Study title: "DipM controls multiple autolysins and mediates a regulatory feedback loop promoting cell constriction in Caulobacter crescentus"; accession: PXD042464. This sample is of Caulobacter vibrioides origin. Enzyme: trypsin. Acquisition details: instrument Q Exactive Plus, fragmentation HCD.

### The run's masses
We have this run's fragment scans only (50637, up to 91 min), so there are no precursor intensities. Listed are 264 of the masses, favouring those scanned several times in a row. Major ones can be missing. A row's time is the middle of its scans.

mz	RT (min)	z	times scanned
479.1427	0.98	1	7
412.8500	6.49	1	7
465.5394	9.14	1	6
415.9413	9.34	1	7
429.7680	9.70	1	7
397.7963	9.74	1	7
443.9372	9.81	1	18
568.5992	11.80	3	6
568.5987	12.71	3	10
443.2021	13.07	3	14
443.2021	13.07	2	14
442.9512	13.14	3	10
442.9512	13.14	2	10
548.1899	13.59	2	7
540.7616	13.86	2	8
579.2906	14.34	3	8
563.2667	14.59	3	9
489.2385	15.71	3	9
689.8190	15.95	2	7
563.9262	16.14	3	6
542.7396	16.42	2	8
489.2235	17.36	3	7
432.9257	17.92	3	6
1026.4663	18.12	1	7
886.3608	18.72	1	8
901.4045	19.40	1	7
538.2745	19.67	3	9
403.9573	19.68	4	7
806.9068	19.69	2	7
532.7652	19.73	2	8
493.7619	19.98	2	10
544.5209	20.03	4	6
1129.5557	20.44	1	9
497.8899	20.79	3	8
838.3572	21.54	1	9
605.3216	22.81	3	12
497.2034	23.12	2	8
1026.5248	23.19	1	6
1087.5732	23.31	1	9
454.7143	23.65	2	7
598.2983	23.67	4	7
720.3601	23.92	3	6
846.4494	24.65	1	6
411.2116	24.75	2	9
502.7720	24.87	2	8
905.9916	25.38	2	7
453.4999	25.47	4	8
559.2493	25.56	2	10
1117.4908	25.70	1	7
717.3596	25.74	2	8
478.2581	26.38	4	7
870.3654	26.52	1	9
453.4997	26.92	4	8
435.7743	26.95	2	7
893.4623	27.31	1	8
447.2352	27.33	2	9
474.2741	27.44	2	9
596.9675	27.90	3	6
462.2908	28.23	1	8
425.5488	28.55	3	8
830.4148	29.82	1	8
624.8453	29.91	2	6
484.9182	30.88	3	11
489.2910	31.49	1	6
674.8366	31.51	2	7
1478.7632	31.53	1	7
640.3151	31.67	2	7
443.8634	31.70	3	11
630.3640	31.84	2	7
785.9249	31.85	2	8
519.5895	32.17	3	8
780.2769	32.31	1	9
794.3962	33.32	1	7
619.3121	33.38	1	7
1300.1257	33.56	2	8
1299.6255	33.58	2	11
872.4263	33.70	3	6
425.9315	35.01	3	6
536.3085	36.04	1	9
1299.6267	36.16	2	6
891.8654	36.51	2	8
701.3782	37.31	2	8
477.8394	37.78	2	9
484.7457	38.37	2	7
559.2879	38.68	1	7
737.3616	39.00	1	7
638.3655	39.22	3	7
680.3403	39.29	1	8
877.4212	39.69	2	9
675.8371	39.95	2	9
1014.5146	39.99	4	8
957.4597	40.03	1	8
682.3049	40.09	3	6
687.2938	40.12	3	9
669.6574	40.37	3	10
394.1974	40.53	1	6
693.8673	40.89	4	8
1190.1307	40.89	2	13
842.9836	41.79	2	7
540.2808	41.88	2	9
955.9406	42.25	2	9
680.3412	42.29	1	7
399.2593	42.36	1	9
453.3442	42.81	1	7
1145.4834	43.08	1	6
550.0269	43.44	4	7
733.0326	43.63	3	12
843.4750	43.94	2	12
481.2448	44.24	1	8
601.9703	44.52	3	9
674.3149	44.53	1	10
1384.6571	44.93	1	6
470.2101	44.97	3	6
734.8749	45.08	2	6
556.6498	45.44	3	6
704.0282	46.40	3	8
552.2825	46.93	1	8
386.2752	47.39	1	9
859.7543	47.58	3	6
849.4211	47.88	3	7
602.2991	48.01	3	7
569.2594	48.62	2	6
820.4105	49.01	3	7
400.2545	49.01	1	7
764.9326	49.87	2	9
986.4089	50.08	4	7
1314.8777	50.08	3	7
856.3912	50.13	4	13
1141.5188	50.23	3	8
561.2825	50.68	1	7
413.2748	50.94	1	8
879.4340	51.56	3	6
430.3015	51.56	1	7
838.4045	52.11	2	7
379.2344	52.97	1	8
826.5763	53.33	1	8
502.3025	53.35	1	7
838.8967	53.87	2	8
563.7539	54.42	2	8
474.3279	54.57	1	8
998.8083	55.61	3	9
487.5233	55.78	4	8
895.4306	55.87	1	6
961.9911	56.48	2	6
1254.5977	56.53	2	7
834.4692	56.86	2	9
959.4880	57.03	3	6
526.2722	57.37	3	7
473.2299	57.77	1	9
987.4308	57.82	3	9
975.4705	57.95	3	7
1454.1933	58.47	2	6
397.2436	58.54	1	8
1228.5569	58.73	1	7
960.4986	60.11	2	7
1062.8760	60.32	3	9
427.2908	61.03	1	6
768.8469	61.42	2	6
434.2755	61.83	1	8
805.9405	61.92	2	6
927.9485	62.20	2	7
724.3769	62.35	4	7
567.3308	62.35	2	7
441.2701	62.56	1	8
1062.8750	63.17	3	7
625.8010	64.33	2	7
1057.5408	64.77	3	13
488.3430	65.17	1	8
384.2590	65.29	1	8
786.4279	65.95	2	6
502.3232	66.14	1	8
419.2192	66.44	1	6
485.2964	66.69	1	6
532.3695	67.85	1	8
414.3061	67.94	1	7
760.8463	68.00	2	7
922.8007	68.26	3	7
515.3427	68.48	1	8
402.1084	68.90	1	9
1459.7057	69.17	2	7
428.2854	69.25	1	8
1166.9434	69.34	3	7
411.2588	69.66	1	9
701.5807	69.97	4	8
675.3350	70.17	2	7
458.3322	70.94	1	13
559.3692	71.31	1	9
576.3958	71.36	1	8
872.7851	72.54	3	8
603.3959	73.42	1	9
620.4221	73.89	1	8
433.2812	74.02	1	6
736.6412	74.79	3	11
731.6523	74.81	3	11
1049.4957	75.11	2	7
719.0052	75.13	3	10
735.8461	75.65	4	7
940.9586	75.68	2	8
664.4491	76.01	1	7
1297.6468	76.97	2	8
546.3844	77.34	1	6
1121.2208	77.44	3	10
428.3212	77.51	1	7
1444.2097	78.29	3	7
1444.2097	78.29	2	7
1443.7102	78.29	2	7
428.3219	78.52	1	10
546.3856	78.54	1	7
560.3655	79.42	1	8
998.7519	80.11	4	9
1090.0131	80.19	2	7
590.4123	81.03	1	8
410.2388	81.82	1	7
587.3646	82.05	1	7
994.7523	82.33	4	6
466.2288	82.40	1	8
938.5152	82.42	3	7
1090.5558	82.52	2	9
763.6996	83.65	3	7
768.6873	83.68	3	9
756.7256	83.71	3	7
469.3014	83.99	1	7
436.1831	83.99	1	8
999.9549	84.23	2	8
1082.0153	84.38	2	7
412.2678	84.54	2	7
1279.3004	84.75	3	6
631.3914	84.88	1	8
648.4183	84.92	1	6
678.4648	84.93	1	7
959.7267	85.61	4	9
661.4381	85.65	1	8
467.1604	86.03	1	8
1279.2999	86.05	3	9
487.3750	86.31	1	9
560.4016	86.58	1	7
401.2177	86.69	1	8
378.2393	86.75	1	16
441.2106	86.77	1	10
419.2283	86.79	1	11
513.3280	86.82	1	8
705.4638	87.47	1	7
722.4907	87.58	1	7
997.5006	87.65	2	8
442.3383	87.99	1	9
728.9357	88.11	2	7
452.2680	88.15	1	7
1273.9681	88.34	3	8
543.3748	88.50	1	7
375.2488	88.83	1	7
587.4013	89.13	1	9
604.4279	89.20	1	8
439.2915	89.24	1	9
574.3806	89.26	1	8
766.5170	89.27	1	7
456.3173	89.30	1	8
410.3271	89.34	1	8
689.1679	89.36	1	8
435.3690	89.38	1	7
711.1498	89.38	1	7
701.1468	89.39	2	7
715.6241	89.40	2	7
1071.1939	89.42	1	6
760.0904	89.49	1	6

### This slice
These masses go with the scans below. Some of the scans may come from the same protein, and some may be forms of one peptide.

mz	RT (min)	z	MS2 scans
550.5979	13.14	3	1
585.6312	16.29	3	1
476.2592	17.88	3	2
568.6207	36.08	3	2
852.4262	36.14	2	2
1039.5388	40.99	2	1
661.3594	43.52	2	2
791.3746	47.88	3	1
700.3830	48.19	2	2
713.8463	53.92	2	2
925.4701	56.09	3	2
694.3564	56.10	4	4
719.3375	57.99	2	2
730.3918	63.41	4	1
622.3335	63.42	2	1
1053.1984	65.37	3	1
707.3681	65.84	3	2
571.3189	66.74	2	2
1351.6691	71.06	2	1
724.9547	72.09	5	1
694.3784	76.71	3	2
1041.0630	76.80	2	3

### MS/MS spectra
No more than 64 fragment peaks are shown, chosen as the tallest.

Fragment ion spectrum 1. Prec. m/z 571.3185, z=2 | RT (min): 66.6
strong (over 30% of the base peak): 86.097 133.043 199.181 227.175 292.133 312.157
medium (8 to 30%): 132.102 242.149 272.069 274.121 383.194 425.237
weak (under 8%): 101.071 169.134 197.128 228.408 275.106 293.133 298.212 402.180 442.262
What each peak is:
- 86.097: Imm-L/I
- 101.071: Imm-Q
- 132.102: y1
- 133.043: Imm-C(cam)
- 169.134: PV-CO internal
- 197.128: PV internal
- 199.181: a2
- 227.175: b2
- 242.149: LQ internal
- 274.121: y2-H2O
- 292.133: y2
- 298.212: b3
- 312.157: PVD internal
- 383.194: APVD internal
- 402.180: y3-H2O
- 425.237: PVDL internal
Proposed peptides:
  LLAPVDLQC(+57.02)L 75%
  other 25%

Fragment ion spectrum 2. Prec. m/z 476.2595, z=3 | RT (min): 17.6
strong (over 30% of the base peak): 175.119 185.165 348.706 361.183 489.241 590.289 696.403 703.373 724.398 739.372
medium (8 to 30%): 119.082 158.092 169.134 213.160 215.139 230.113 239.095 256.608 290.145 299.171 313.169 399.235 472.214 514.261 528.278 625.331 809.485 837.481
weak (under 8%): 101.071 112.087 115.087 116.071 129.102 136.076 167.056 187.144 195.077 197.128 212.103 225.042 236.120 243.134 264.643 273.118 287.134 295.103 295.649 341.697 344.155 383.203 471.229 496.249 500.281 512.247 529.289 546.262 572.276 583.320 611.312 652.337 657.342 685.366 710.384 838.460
What each peak is: none
Proposed peptides: no reliable match

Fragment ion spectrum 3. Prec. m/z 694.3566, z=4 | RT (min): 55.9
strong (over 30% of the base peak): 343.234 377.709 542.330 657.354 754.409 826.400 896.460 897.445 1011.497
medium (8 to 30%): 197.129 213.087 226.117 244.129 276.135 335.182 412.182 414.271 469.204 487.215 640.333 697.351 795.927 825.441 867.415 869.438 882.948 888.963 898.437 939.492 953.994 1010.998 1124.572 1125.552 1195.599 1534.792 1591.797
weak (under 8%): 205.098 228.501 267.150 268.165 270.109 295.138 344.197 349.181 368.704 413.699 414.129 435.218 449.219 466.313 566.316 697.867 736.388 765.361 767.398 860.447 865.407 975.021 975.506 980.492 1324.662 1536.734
What each peak is:
- 197.129: PV internal
- 213.087: DP internal
- 244.129: DK internal
- 268.165: GPL internal
- 270.109: PDG internal
- 343.234: y3
- 349.181: b7²⁺
- 368.704: y8-H2O²⁺
- 377.709: y8²⁺
- 412.182: b4-H2O
- 413.699: b8²⁺
- 414.271: y4
- 435.218: y9²⁺
- 449.219: b9²⁺
- 466.313: IRPV internal
- 469.204: b5-H2O
- 487.215: b5
- 542.330: y6
- 640.333: y7-NH3
- 657.354: y7
- 697.351: b7
- 697.867: b13²⁺
- 754.409: y8
- 795.927: b15²⁺
- 825.441: y15²⁺
- 826.400: b8
- 869.438: y9
- 882.948: y16²⁺
- 888.963: b16²⁺
- 939.492: y17²⁺
- 975.021: y18²⁺
- 1010.998: b18²⁺
- 1011.497: b18²⁺ isotope
- 1125.552: b11
Proposed peptides:
  GEDKGPLEALDIRPVWEDPDGAAPVK 99%

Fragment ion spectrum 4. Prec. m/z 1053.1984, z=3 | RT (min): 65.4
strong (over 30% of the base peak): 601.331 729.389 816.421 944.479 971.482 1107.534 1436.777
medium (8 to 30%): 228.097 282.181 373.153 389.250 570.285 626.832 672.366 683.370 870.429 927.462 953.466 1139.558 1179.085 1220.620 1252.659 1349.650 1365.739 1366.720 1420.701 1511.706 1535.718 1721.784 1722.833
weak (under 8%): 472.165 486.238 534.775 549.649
What each peak is:
- 282.181: PAL internal
- 389.250: y3
- 486.238: b9²⁺
- 534.775: b10²⁺
- 570.285: b11²⁺
- 601.331: y5
- 626.832: b12²⁺
- 672.366: y6
- 683.370: b13²⁺
- 729.389: y7
- 816.421: y8
- 870.429: b8
- 927.462: y9-NH3
- 944.479: y9
- 953.466: y17²⁺
- 971.482: b9
- 1107.534: y10
- 1139.558: b11
- 1220.620: y11
- 1252.659: b12
- 1349.650: y12
- 1365.739: b13
- 1420.701: y13
- 1436.777: b14
- 1535.718: y14
- 1721.784: y15
Proposed peptides:
  AVERAEDVTPALLAWDAEIYQSGAPDTLR 99%

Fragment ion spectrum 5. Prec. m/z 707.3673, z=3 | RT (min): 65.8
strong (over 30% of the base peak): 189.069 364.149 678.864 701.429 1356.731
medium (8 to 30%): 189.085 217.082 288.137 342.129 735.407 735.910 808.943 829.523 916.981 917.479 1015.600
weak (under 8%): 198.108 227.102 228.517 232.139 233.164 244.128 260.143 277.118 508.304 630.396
What each peak is:
- 189.069: b2
- 189.085: SE-CO internal
- 217.082: SE internal
- 227.102: PE internal
- 232.139: y2
- 244.128: GVS internal
- 260.143: a3
- 277.118: EF internal
- 288.137: b3
- 342.129: PED internal
- 364.149: SEF internal
- 508.304: y9²⁺
- 630.396: y6
- 678.864: y12²⁺
- 701.429: y7
- 735.407: y13²⁺
- 735.910: y13²⁺ isotope
- 808.943: y14²⁺
- 829.523: y8
- 916.981: y16²⁺
- 917.479: y16²⁺ isotope
- 1015.600: y9
- 1356.731: y12
Proposed peptides:
  MGVSEFLPEDWKAATLLGR 99%

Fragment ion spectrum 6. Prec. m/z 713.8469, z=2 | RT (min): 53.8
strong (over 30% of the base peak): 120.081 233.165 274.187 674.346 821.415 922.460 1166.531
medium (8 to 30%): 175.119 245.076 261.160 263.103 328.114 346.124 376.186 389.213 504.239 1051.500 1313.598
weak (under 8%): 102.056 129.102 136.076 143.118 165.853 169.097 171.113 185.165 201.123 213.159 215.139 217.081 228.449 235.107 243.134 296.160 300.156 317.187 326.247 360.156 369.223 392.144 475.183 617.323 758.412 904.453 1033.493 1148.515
What each peak is:
- 102.056: Imm-E
- 120.081: Imm-F
- 143.118: GL-CO internal
- 171.113: GL internal
- 175.119: y1
- 217.081: DE-CO internal
- 233.165: a2
- 235.107: FD-CO internal
- 245.076: DE internal
- 261.160: b2
- 263.103: FD internal
- 274.187: y2
- 328.114: DET-H2O internal
- 346.124: DET internal
- 376.186: b3
- 389.213: y3
- 392.144: FDE internal
- 504.239: y4
- 617.323: y5
- 674.346: y6
- 821.415: y7
- 904.453: y8-H2O
- 922.460: y8
- 1033.493: y9-H2O
- 1051.500: y9
- 1148.515: y10-H2O
- 1166.531: y10
- 1313.598: y11
Proposed peptides:
  LFDETFGLDDVR 99%

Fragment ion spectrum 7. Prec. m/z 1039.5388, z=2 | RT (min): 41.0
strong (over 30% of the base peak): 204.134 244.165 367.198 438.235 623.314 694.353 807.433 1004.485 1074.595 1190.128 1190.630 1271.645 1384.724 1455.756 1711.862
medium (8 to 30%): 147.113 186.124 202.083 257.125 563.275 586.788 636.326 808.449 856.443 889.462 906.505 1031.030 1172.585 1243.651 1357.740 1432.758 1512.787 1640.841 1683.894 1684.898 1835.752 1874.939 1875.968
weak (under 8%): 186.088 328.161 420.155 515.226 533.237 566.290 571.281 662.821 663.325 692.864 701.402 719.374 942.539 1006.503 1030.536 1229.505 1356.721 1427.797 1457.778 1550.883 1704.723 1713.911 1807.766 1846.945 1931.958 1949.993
What each peak is:
- 147.113: y1
- 186.088: GQ internal
- 186.124: y2-H2O
- 202.083: b2
- 204.134: y2
- 257.125: AGQ internal
- 328.161: AGQA internal
- 367.198: y3
- 420.155: b4
- 438.235: y4
- 515.226: b5-H2O
- 533.237: b5
- 566.290: y5
- 586.788: b11²⁺
- 623.314: y6
- 636.326: b12²⁺
- 692.864: b13²⁺
- 694.353: y7
- 719.374: b14-H2O²⁺
- 807.433: y8
- 856.443: b17²⁺
- 889.462: b8
- 906.505: y9
- 1004.485: b9
- 1030.536: parent-H2O²⁺
- 1031.030: parent-NH3²⁺
- 1074.595: y11
- 1172.585: b11
- 1243.651: a12
- 1271.645: b12
- 1384.724: b13
- 1432.758: y14
- 1455.756: b14
- 1512.787: b15
- 1640.841: b16
- 1683.894: a17
- 1684.898: a17 isotope
- 1711.862: b17
- 1846.945: a18
- 1874.939: b18
- 1931.958: b19
Proposed peptides:
  SNMSLISRDPAVLAGQAYGK 99%

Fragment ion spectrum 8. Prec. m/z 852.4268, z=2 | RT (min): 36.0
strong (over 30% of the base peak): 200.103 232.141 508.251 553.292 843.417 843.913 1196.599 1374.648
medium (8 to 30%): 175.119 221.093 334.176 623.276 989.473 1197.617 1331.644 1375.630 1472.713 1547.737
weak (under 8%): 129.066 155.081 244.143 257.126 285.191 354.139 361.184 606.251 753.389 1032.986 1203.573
What each peak is:
- 129.066: b2
- 175.119: y1
- 200.103: b3
- 232.141: y2
- 361.184: y3
- 508.251: y4
- 553.292: y9²⁺
- 606.251: y5-NH3
- 623.276: y5
- 843.417: parent-H2O²⁺
- 843.913: parent-NH3²⁺
- 989.473: y8-NH3
- 1196.599: b12
- 1203.573: y10-NH3
- 1374.648: y12-NH3
- 1472.713: b14
Proposed peptides:
  GAALGNDVNLRDFEGR 99%

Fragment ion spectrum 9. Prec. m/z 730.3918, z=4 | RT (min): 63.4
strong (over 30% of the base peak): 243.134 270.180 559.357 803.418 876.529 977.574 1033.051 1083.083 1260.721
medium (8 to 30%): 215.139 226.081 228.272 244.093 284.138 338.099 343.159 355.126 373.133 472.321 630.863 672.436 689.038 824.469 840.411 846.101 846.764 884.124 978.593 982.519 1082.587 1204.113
What each peak is:
- 215.139: LE-CO internal
- 226.081: EN-H2O internal
- 243.134: LE internal
- 244.093: EN internal
- 270.180: b3
- 284.138: PW internal
- 343.159: NEV internal
- 355.126: ENE-H2O internal
- 373.133: ENE internal
- 472.321: y4
- 559.357: y5
- 630.863: y11²⁺
- 672.436: y6
- 689.038: y18³⁺
- 846.101: y22³⁺
- 876.529: y8
- 977.574: y9
- 982.519: y17²⁺
- 1033.051: y18²⁺
- 1082.587: y19²⁺
- 1083.083: y19²⁺ isotope
- 1204.113: y21²⁺
- 1260.721: y11
Proposed peptides:
  LGVLENEVTTC(+57.02)DKAKPWTFGISALIR 90%

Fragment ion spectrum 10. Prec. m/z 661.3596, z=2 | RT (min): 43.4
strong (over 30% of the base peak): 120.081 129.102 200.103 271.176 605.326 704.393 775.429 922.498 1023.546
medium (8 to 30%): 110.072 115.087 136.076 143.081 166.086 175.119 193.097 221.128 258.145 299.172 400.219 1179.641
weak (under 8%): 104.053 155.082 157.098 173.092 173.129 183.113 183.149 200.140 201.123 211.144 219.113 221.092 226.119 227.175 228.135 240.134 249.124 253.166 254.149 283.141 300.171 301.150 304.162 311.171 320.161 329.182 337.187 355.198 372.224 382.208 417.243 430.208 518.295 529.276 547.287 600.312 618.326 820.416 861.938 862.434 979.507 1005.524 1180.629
What each peak is:
- 115.087: a2
- 120.081: Imm-F
- 129.102: GV-CO internal
- 143.081: b2
- 157.098: GV internal
- 173.129: VT-CO internal
- 175.119: y1
- 183.113: VT-H2O internal
- 200.103: b3
- 201.123: VT internal
- 219.113: FA internal
- 221.128: TF-CO internal
- 228.135: AGV internal
- 240.134: GVT-H2O internal
- 249.124: TF internal
- 258.145: GVT internal
- 271.176: a4
- 299.172: b4
- 304.162: y2
- 320.161: TFA internal
- 329.182: AGVT internal
- 372.224: a5
- 382.208: b5-H2O
- 400.219: b5
- 417.243: y3
- 518.295: y4
- 529.276: b6-H2O
- 547.287: b6
- 600.312: b7-H2O
- 605.326: y5
- 618.326: b7
- 704.393: y6
- 775.429: y7
- 922.498: y8
- 1023.546: y9
- 1179.641: y11
Proposed peptides:
  AAGVTFAVSTLER 99%

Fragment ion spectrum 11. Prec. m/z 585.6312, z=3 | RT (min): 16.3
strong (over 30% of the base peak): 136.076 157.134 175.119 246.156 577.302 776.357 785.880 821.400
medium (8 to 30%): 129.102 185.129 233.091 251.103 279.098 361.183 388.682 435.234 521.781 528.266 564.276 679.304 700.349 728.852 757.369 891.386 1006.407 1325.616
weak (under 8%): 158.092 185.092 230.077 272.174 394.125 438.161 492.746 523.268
What each peak is:
- 157.134: a2
- 158.092: y1-NH3
- 175.119: y1
- 185.092: PS internal
- 185.129: b2
- 246.156: y2
- 361.183: y3
- 492.746: y9²⁺
- 528.266: y10²⁺
- 728.852: y15²⁺
- 757.369: y16²⁺
- 785.880: y17²⁺
- 821.400: y18²⁺
Proposed peptides:
  IAGGGGSSLAAPSRPDDAR 99%

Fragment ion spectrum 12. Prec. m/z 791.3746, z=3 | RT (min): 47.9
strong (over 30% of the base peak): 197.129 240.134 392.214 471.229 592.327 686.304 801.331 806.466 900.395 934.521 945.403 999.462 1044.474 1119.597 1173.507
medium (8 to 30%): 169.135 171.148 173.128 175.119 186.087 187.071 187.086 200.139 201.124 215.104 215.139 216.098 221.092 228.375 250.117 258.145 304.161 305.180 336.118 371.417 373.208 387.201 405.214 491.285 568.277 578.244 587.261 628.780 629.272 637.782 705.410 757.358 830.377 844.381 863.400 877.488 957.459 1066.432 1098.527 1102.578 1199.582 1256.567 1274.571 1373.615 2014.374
What each peak is:
- 173.128: TV-CO internal
- 175.119: y1
- 201.124: TV internal
- 215.104: DV internal
- 304.161: y2
- 471.229: b4
- 568.277: b5
- 587.261: b10²⁺
- 628.780: b11-H2O²⁺
- 629.272: b11-NH3²⁺
- 637.782: b11²⁺
- 686.304: y5
- 801.331: y6
- 830.377: b7
- 900.395: y7
- 945.403: b8
- 999.462: y8
- 1044.474: b9
- 1098.527: y9
- 1173.507: b10
- 1199.582: y10
- 1256.567: b11-H2O
- 1274.571: b11
- 1373.615: b12
Proposed peptides:
  GREQPFDDVETVVVDNMHER 90%

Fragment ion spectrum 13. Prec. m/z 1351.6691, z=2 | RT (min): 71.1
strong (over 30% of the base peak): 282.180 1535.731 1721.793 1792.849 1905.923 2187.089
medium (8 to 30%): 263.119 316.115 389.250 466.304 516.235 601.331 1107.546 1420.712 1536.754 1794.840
Relative to scan 4, the neutral mass is about 455.25 Da lighter. The peaks in common include scan 4's y3, y5, y10, y13, y14 and y15. Moved by the same mass: scan 4's b9 to 516.235 (b5 here).
What each peak is:
- 282.180: PAL internal
- 316.115: b3
- 389.250: y3
- 466.304: PALLA internal
- 516.235: b5
- 601.331: y5
- 1107.546: y10
- 1420.712: y13
- 1535.731: y14
- 1721.793: y15
- 1792.849: y16
- 1905.923: y17
- 2187.089: y20
Proposed peptides:
  AEDVTPALLAWDAEIYQSGAPDTLR 90%

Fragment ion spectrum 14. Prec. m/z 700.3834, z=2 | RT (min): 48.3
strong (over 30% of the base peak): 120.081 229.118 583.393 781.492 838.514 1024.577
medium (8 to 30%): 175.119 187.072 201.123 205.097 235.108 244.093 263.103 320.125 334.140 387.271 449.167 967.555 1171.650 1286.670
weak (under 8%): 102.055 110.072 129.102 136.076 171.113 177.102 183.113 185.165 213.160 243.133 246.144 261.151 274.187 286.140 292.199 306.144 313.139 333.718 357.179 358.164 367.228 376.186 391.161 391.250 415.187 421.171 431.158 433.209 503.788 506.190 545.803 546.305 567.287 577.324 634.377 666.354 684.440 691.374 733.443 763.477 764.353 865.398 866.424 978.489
What each peak is:
- 102.055: Imm-E
- 120.081: Imm-F
- 175.119: y1
- 177.102: FG-CO internal
- 185.165: VL-CO internal
- 187.072: GE internal
- 201.123: a2
- 205.097: FG internal
- 213.160: VL internal
- 229.118: b2
- 235.108: DF-CO internal
- 244.093: GEG internal
- 263.103: DF internal
- 274.187: y2
- 320.125: DFG internal
- 333.718: y6-H2O²⁺
- 334.140: FGE internal
- 376.186: b3
- 387.271: y3
- 391.161: FGEG internal
- 391.250: y7²⁺
- 433.209: b4
- 449.167: DFGE internal
- 503.788: y10-H2O²⁺
- 577.324: y11-H2O²⁺
- 583.393: y5
- 684.440: y6
- 691.374: parent-H2O²⁺
- 763.477: y7-H2O
- 781.492: y7
- 838.514: y8
- 967.555: y9
- 1024.577: y10
- 1171.650: y11
- 1286.670: y12
Proposed peptides:
  IDFGEGPTPVLVR 99%

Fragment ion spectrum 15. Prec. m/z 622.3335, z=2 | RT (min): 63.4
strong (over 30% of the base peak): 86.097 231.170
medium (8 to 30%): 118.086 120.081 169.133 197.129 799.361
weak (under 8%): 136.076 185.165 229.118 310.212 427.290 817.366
Relative to scan 14, this peptide measures about 156.10 Da lighter. Recurring here: scan 14's b2. Shifted by that mass: that scan's y2 to 118.086 (y1 here), y3 to 231.170 (y2 here), y5 to 427.290 (y4 here).
What each peak is:
- 86.097: Imm-L/I
- 118.086: y1
- 120.081: Imm-F
- 169.133: PV-CO internal
- 197.129: PV internal
- 229.118: b2
- 231.170: y2
- 310.212: PVL internal
- 427.290: y4
- 799.361: b8-H2O
- 817.366: b8
Proposed peptides:
  IDFGEGPTPVLV 85%
  other 15%

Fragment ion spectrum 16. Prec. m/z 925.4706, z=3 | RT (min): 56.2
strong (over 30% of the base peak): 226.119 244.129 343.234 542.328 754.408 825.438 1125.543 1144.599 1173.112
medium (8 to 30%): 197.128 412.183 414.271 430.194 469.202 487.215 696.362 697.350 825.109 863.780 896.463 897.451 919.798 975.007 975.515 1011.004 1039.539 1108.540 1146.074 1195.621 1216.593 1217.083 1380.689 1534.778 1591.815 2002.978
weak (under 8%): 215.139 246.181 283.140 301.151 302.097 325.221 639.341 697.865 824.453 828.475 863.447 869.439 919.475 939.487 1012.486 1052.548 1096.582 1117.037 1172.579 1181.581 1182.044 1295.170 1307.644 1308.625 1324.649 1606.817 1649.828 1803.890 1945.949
Same neutral mass as scan 3, at another charge and at about the same time. Shared peaks include scan 3's y3, y4, y6, y8, y9, y15²⁺, y17²⁺ and y18²⁺.
What each peak is:
- 197.128: PV internal
- 244.129: DK internal
- 246.181: y2
- 301.151: DKG internal
- 302.097: b3
- 325.221: y3-H2O
- 343.234: y3
- 412.183: b4-H2O
- 414.271: y4
- 430.194: b4
- 469.202: b5-H2O
- 487.215: b5
- 542.328: y6
- 639.341: y7-H2O
- 697.350: b7
- 697.865: b13²⁺
- 754.408: y8
- 825.109: y23³⁺
- 825.438: y15²⁺
- 863.447: y24³⁺
- 863.780: y24³⁺ isotope
- 869.439: y9
- 919.475: parent-H2O³⁺
- 919.798: parent-NH3³⁺
- 939.487: y17²⁺
- 975.007: y18²⁺
- 975.515: y18²⁺ isotope
- 1011.004: b18²⁺
- 1039.539: y19²⁺
- 1108.540: b20-NH3²⁺
- 1117.037: b20²⁺
- 1125.543: b11
- 1144.599: y21²⁺
- 1173.112: y22²⁺
- 1216.593: b23²⁺
- 1380.689: y13
- 2002.978: b18-H2O
Proposed peptides:
  GEDKGPLEALDIRPVWEDPDGAAPVK 99%

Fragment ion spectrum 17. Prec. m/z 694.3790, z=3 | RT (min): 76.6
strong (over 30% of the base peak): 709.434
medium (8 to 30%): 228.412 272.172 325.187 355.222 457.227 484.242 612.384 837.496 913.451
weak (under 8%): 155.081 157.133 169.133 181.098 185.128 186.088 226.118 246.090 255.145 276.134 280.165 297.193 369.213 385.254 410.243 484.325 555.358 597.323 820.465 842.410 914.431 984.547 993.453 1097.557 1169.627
What each peak is:
- 155.081: PG internal
- 157.133: a2
- 185.128: b2
- 186.088: NA internal
- 226.118: QP internal
- 246.090: MN internal
- 255.145: y2-NH3
- 272.172: y2
- 276.134: FQ internal
- 325.187: PGAV internal
- 355.222: y7²⁺
- 369.213: APTV internal
- 385.254: y3
- 484.242: PTVAD internal
- 484.325: y4
- 555.358: y5
- 597.323: PTVADL internal
- 612.384: y6
- 709.434: y7
- 820.465: y8-NH3
- 837.496: y8
- 984.547: y9
- 1097.557: b11
- 1169.627: y11
Proposed peptides:
  IAPTVADLMNAFQPGAVIPR 98%

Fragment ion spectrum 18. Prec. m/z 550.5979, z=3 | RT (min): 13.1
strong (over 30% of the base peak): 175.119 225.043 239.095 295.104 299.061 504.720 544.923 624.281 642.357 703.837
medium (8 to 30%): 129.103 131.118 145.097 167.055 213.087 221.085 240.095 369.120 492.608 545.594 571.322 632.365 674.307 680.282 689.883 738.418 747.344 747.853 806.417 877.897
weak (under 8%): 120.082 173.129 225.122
What each peak is:
- 175.119: y1
- 504.720: b9²⁺
- 544.923: parent-NH3³⁺
- 571.322: y5
- 624.281: b12²⁺
- 642.357: y6
- 680.282: b6
- 747.344: y14²⁺
Proposed peptides:
  RMGYGDRGDAPAVER 90%

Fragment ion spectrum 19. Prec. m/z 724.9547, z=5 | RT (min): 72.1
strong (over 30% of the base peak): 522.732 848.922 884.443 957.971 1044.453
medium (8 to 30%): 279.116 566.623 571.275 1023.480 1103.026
What each peak is:
- 279.116: MF internal
- 522.732: b9²⁺
- 848.922: y15²⁺
- 884.443: y16²⁺
- 957.971: y17²⁺
- 1023.480: y18²⁺
- 1044.453: b9
Proposed peptides:
  QHQYPDGFALFLGTMFAPIQDRDTPGQGFTHK 60%
  other 40%

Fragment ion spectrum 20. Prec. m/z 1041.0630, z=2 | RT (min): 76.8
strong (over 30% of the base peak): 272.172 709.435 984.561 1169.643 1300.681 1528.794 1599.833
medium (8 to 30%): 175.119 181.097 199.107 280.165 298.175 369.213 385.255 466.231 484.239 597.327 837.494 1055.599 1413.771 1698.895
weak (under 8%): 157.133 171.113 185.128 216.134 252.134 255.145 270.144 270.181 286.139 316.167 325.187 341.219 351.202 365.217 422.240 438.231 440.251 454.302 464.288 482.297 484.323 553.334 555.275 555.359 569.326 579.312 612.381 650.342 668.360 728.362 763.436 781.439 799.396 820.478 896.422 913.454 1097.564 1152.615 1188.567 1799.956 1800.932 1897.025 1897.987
Same neutral mass as scan 17, at another charge and at about the same time. Recurring here: scan 17's y3, y4, y5, y6, y7, y8, y9 and y11.
What each peak is:
- 157.133: a2
- 171.113: VA internal
- 175.119: y1
- 181.097: PT-H2O internal
- 185.128: b2
- 199.107: PT internal
- 252.134: APT-H2O internal
- 255.145: y2-NH3
- 270.144: APT internal
- 272.172: y2
- 280.165: PTV-H2O internal
- 286.139: VAD internal
- 298.175: PTV internal
- 325.187: PGAV internal
- 341.219: GAVI internal
- 365.217: b4-H2O
- 369.213: APTV internal
- 385.255: y3
- 454.302: a5
- 464.288: b5-H2O
- 482.297: b5
- 484.239: PTVAD internal
- 484.323: y4
- 553.334: b6
- 555.359: y5
- 597.327: PTVADL internal
- 612.381: y6
- 668.360: b7
- 709.435: y7
- 763.436: b8-H2O
- 781.439: b8
- 837.494: y8
- 984.561: y9
- 1055.599: y10
- 1097.564: b11
- 1152.615: y11-NH3
- 1169.643: y11
- 1300.681: y12
- 1413.771: y13
- 1528.794: y14
- 1599.833: y15
- 1698.895: y16
- 1799.956: y17
Proposed peptides:
  IAPTVADLMNAFQPGAVIPR 99%

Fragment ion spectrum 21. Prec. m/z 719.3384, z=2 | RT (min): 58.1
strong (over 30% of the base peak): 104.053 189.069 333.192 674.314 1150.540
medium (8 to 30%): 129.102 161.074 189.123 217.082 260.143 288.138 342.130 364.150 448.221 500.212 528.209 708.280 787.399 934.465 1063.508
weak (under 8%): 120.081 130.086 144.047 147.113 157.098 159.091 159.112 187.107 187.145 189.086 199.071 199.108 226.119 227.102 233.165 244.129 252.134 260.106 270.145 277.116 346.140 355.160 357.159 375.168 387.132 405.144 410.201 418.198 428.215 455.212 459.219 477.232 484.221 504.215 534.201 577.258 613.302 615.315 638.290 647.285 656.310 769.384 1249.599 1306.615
Against scan 5, the neutral mass is about 682.42 Da lighter. Recurring here: scan 5's b2 and b3. Moved by the same mass: scan 5's y12 to 674.314 (y5 here).
What each peak is:
- 104.053: Imm-M
- 120.081: Imm-F
- 129.102: y1-H2O
- 130.086: y1-NH3
- 147.113: y1
- 157.098: GV internal
- 159.091: Imm-W
- 159.112: VS-CO internal
- 161.074: a2
- 187.107: VS internal
- 189.069: b2
- 189.086: SE-CO internal
- 199.071: SE-H2O internal
- 199.108: PE-CO internal
- 217.082: SE internal
- 226.119: GVS-H2O internal
- 227.102: PE internal
- 244.129: GVS internal
- 260.143: a3
- 277.116: EF internal
- 288.138: b3
- 333.192: y2
- 342.130: PED internal
- 346.140: SEF-H2O internal
- 357.159: b4-H2O
- 364.150: SEF internal
- 375.168: b4
- 448.221: y3
- 455.212: LPED internal
- 459.219: y7-NH3²⁺
- 477.232: SEFL internal
- 504.215: b5
- 528.209: PEDW internal
- 577.258: y4
- 674.314: y5
- 769.384: y6-H2O
- 787.399: y6
- 934.465: y7
- 1063.508: y8
- 1150.540: y9
- 1249.599: y10
Proposed peptides:
  MGVSEFLPEDWK 99%

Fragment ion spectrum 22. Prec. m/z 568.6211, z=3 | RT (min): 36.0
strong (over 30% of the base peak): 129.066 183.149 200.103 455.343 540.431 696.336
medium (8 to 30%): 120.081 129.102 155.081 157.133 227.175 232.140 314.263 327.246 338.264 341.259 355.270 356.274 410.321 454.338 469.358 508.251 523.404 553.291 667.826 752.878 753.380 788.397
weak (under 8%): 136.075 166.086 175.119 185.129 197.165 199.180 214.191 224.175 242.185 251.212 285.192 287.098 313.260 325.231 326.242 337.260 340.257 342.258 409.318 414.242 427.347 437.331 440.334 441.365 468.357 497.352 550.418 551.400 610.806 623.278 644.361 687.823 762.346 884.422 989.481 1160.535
Same neutral mass as scan 8, in a different charge state and at about the same time. The peaks in common include scan 8's b2, b3, y1, y2, y4, y5 and y9²⁺.
What each peak is:
- 120.081: Imm-F
- 129.066: b2
- 175.119: y1
- 200.103: b3
- 232.140: y2
- 287.098: GND internal
- 508.251: y4
- 553.291: y9²⁺
- 610.806: y10²⁺
- 623.278: y5
- 667.826: y11²⁺
- 687.823: y12-NH3²⁺
- 696.336: y12²⁺
- 752.878: y13²⁺
- 753.380: y13²⁺ isotope
- 762.346: y6-NH3
- 788.397: y14²⁺
- 989.481: y8-NH3
Proposed peptides:
  GAALGNDVNLRDFEGR 99%

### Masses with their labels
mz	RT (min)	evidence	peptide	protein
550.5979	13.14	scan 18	RMGYGDRGDAPAVER	glnD
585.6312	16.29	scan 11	IAGGGGSSLAAPSRPDDAR	AAA ATPase domain protein (A0A0H3C522)
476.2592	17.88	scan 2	not assigned	-
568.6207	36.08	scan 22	GAALGNDVNLRDFEGR	xylX
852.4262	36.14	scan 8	GAALGNDVNLRDFEGR	xylX
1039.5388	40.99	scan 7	SNMSLISRDPAVLAGQAYGK	xylX
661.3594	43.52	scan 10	AAGVTFAVSTLER	xylX
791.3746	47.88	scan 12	GREQPFDDVETVVVDNMHER	Cytokinin riboside 5'-monophosphate phosphoribohydrolase (A0A0H3C6D2)
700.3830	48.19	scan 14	IDFGEGPTPVLVR	xylX
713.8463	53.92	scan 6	LFDETFGLDDVR	xylX
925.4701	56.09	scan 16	GEDKGPLEALDIRPVWEDPDGAAPVK	xylX
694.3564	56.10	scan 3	GEDKGPLEALDIRPVWEDPDGAAPVK	xylX
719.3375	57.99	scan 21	MGVSEFLPEDWK	xylX
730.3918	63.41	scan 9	LGVLENEVTTC(+57.02)DKAKPWTFGISALIR	xylX
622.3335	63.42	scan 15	IDFGEGPTPVLV	xylX
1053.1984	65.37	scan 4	AVERAEDVTPALLAWDAEIYQSGAPDTLR	Cytokinin riboside 5'-monophosphate phosphoribohydrolase (A0A0H3C6D2)
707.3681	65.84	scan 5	MGVSEFLPEDWKAATLLGR	xylX
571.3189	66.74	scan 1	LLAPVDLQC(+57.02)L (uncertain)	xylX, if the peptide is right
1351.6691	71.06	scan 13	AEDVTPALLAWDAEIYQSGAPDTLR	Cytokinin riboside 5'-monophosphate phosphoribohydrolase (A0A0H3C6D2)
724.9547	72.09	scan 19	QHQYPDGFALFLGTMFAPIQDRDTPGQGFTHK (uncertain)	xylX, if the peptide is right
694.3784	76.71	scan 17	IAPTVADLMNAFQPGAVIPR	xylX
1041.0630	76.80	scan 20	IAPTVADLMNAFQPGAVIPR	xylX

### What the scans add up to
- Scans 3, 5, 6, 7, 8, 9, 10, 14, 15, 16, 17, 20, 21 and 22: 11 peptides of Fumarylacetoacetate hydrolase family protein (xylX, A0A0H3C4T2). These scans cover residues 1-32, 42-87, 99-111, 219-234, 257-268, 288-307 and 351-376 of its 384 residues. Scans 1 and 19 may belong here too.
- Scans 4, 12 and 13: 3 peptides of Cytokinin riboside 5'-monophosphate phosphoribohydrolase (CCNA_01372, A0A0H3C6D2). These scans cover residues 77-96 and 171-199 of its 202 residues.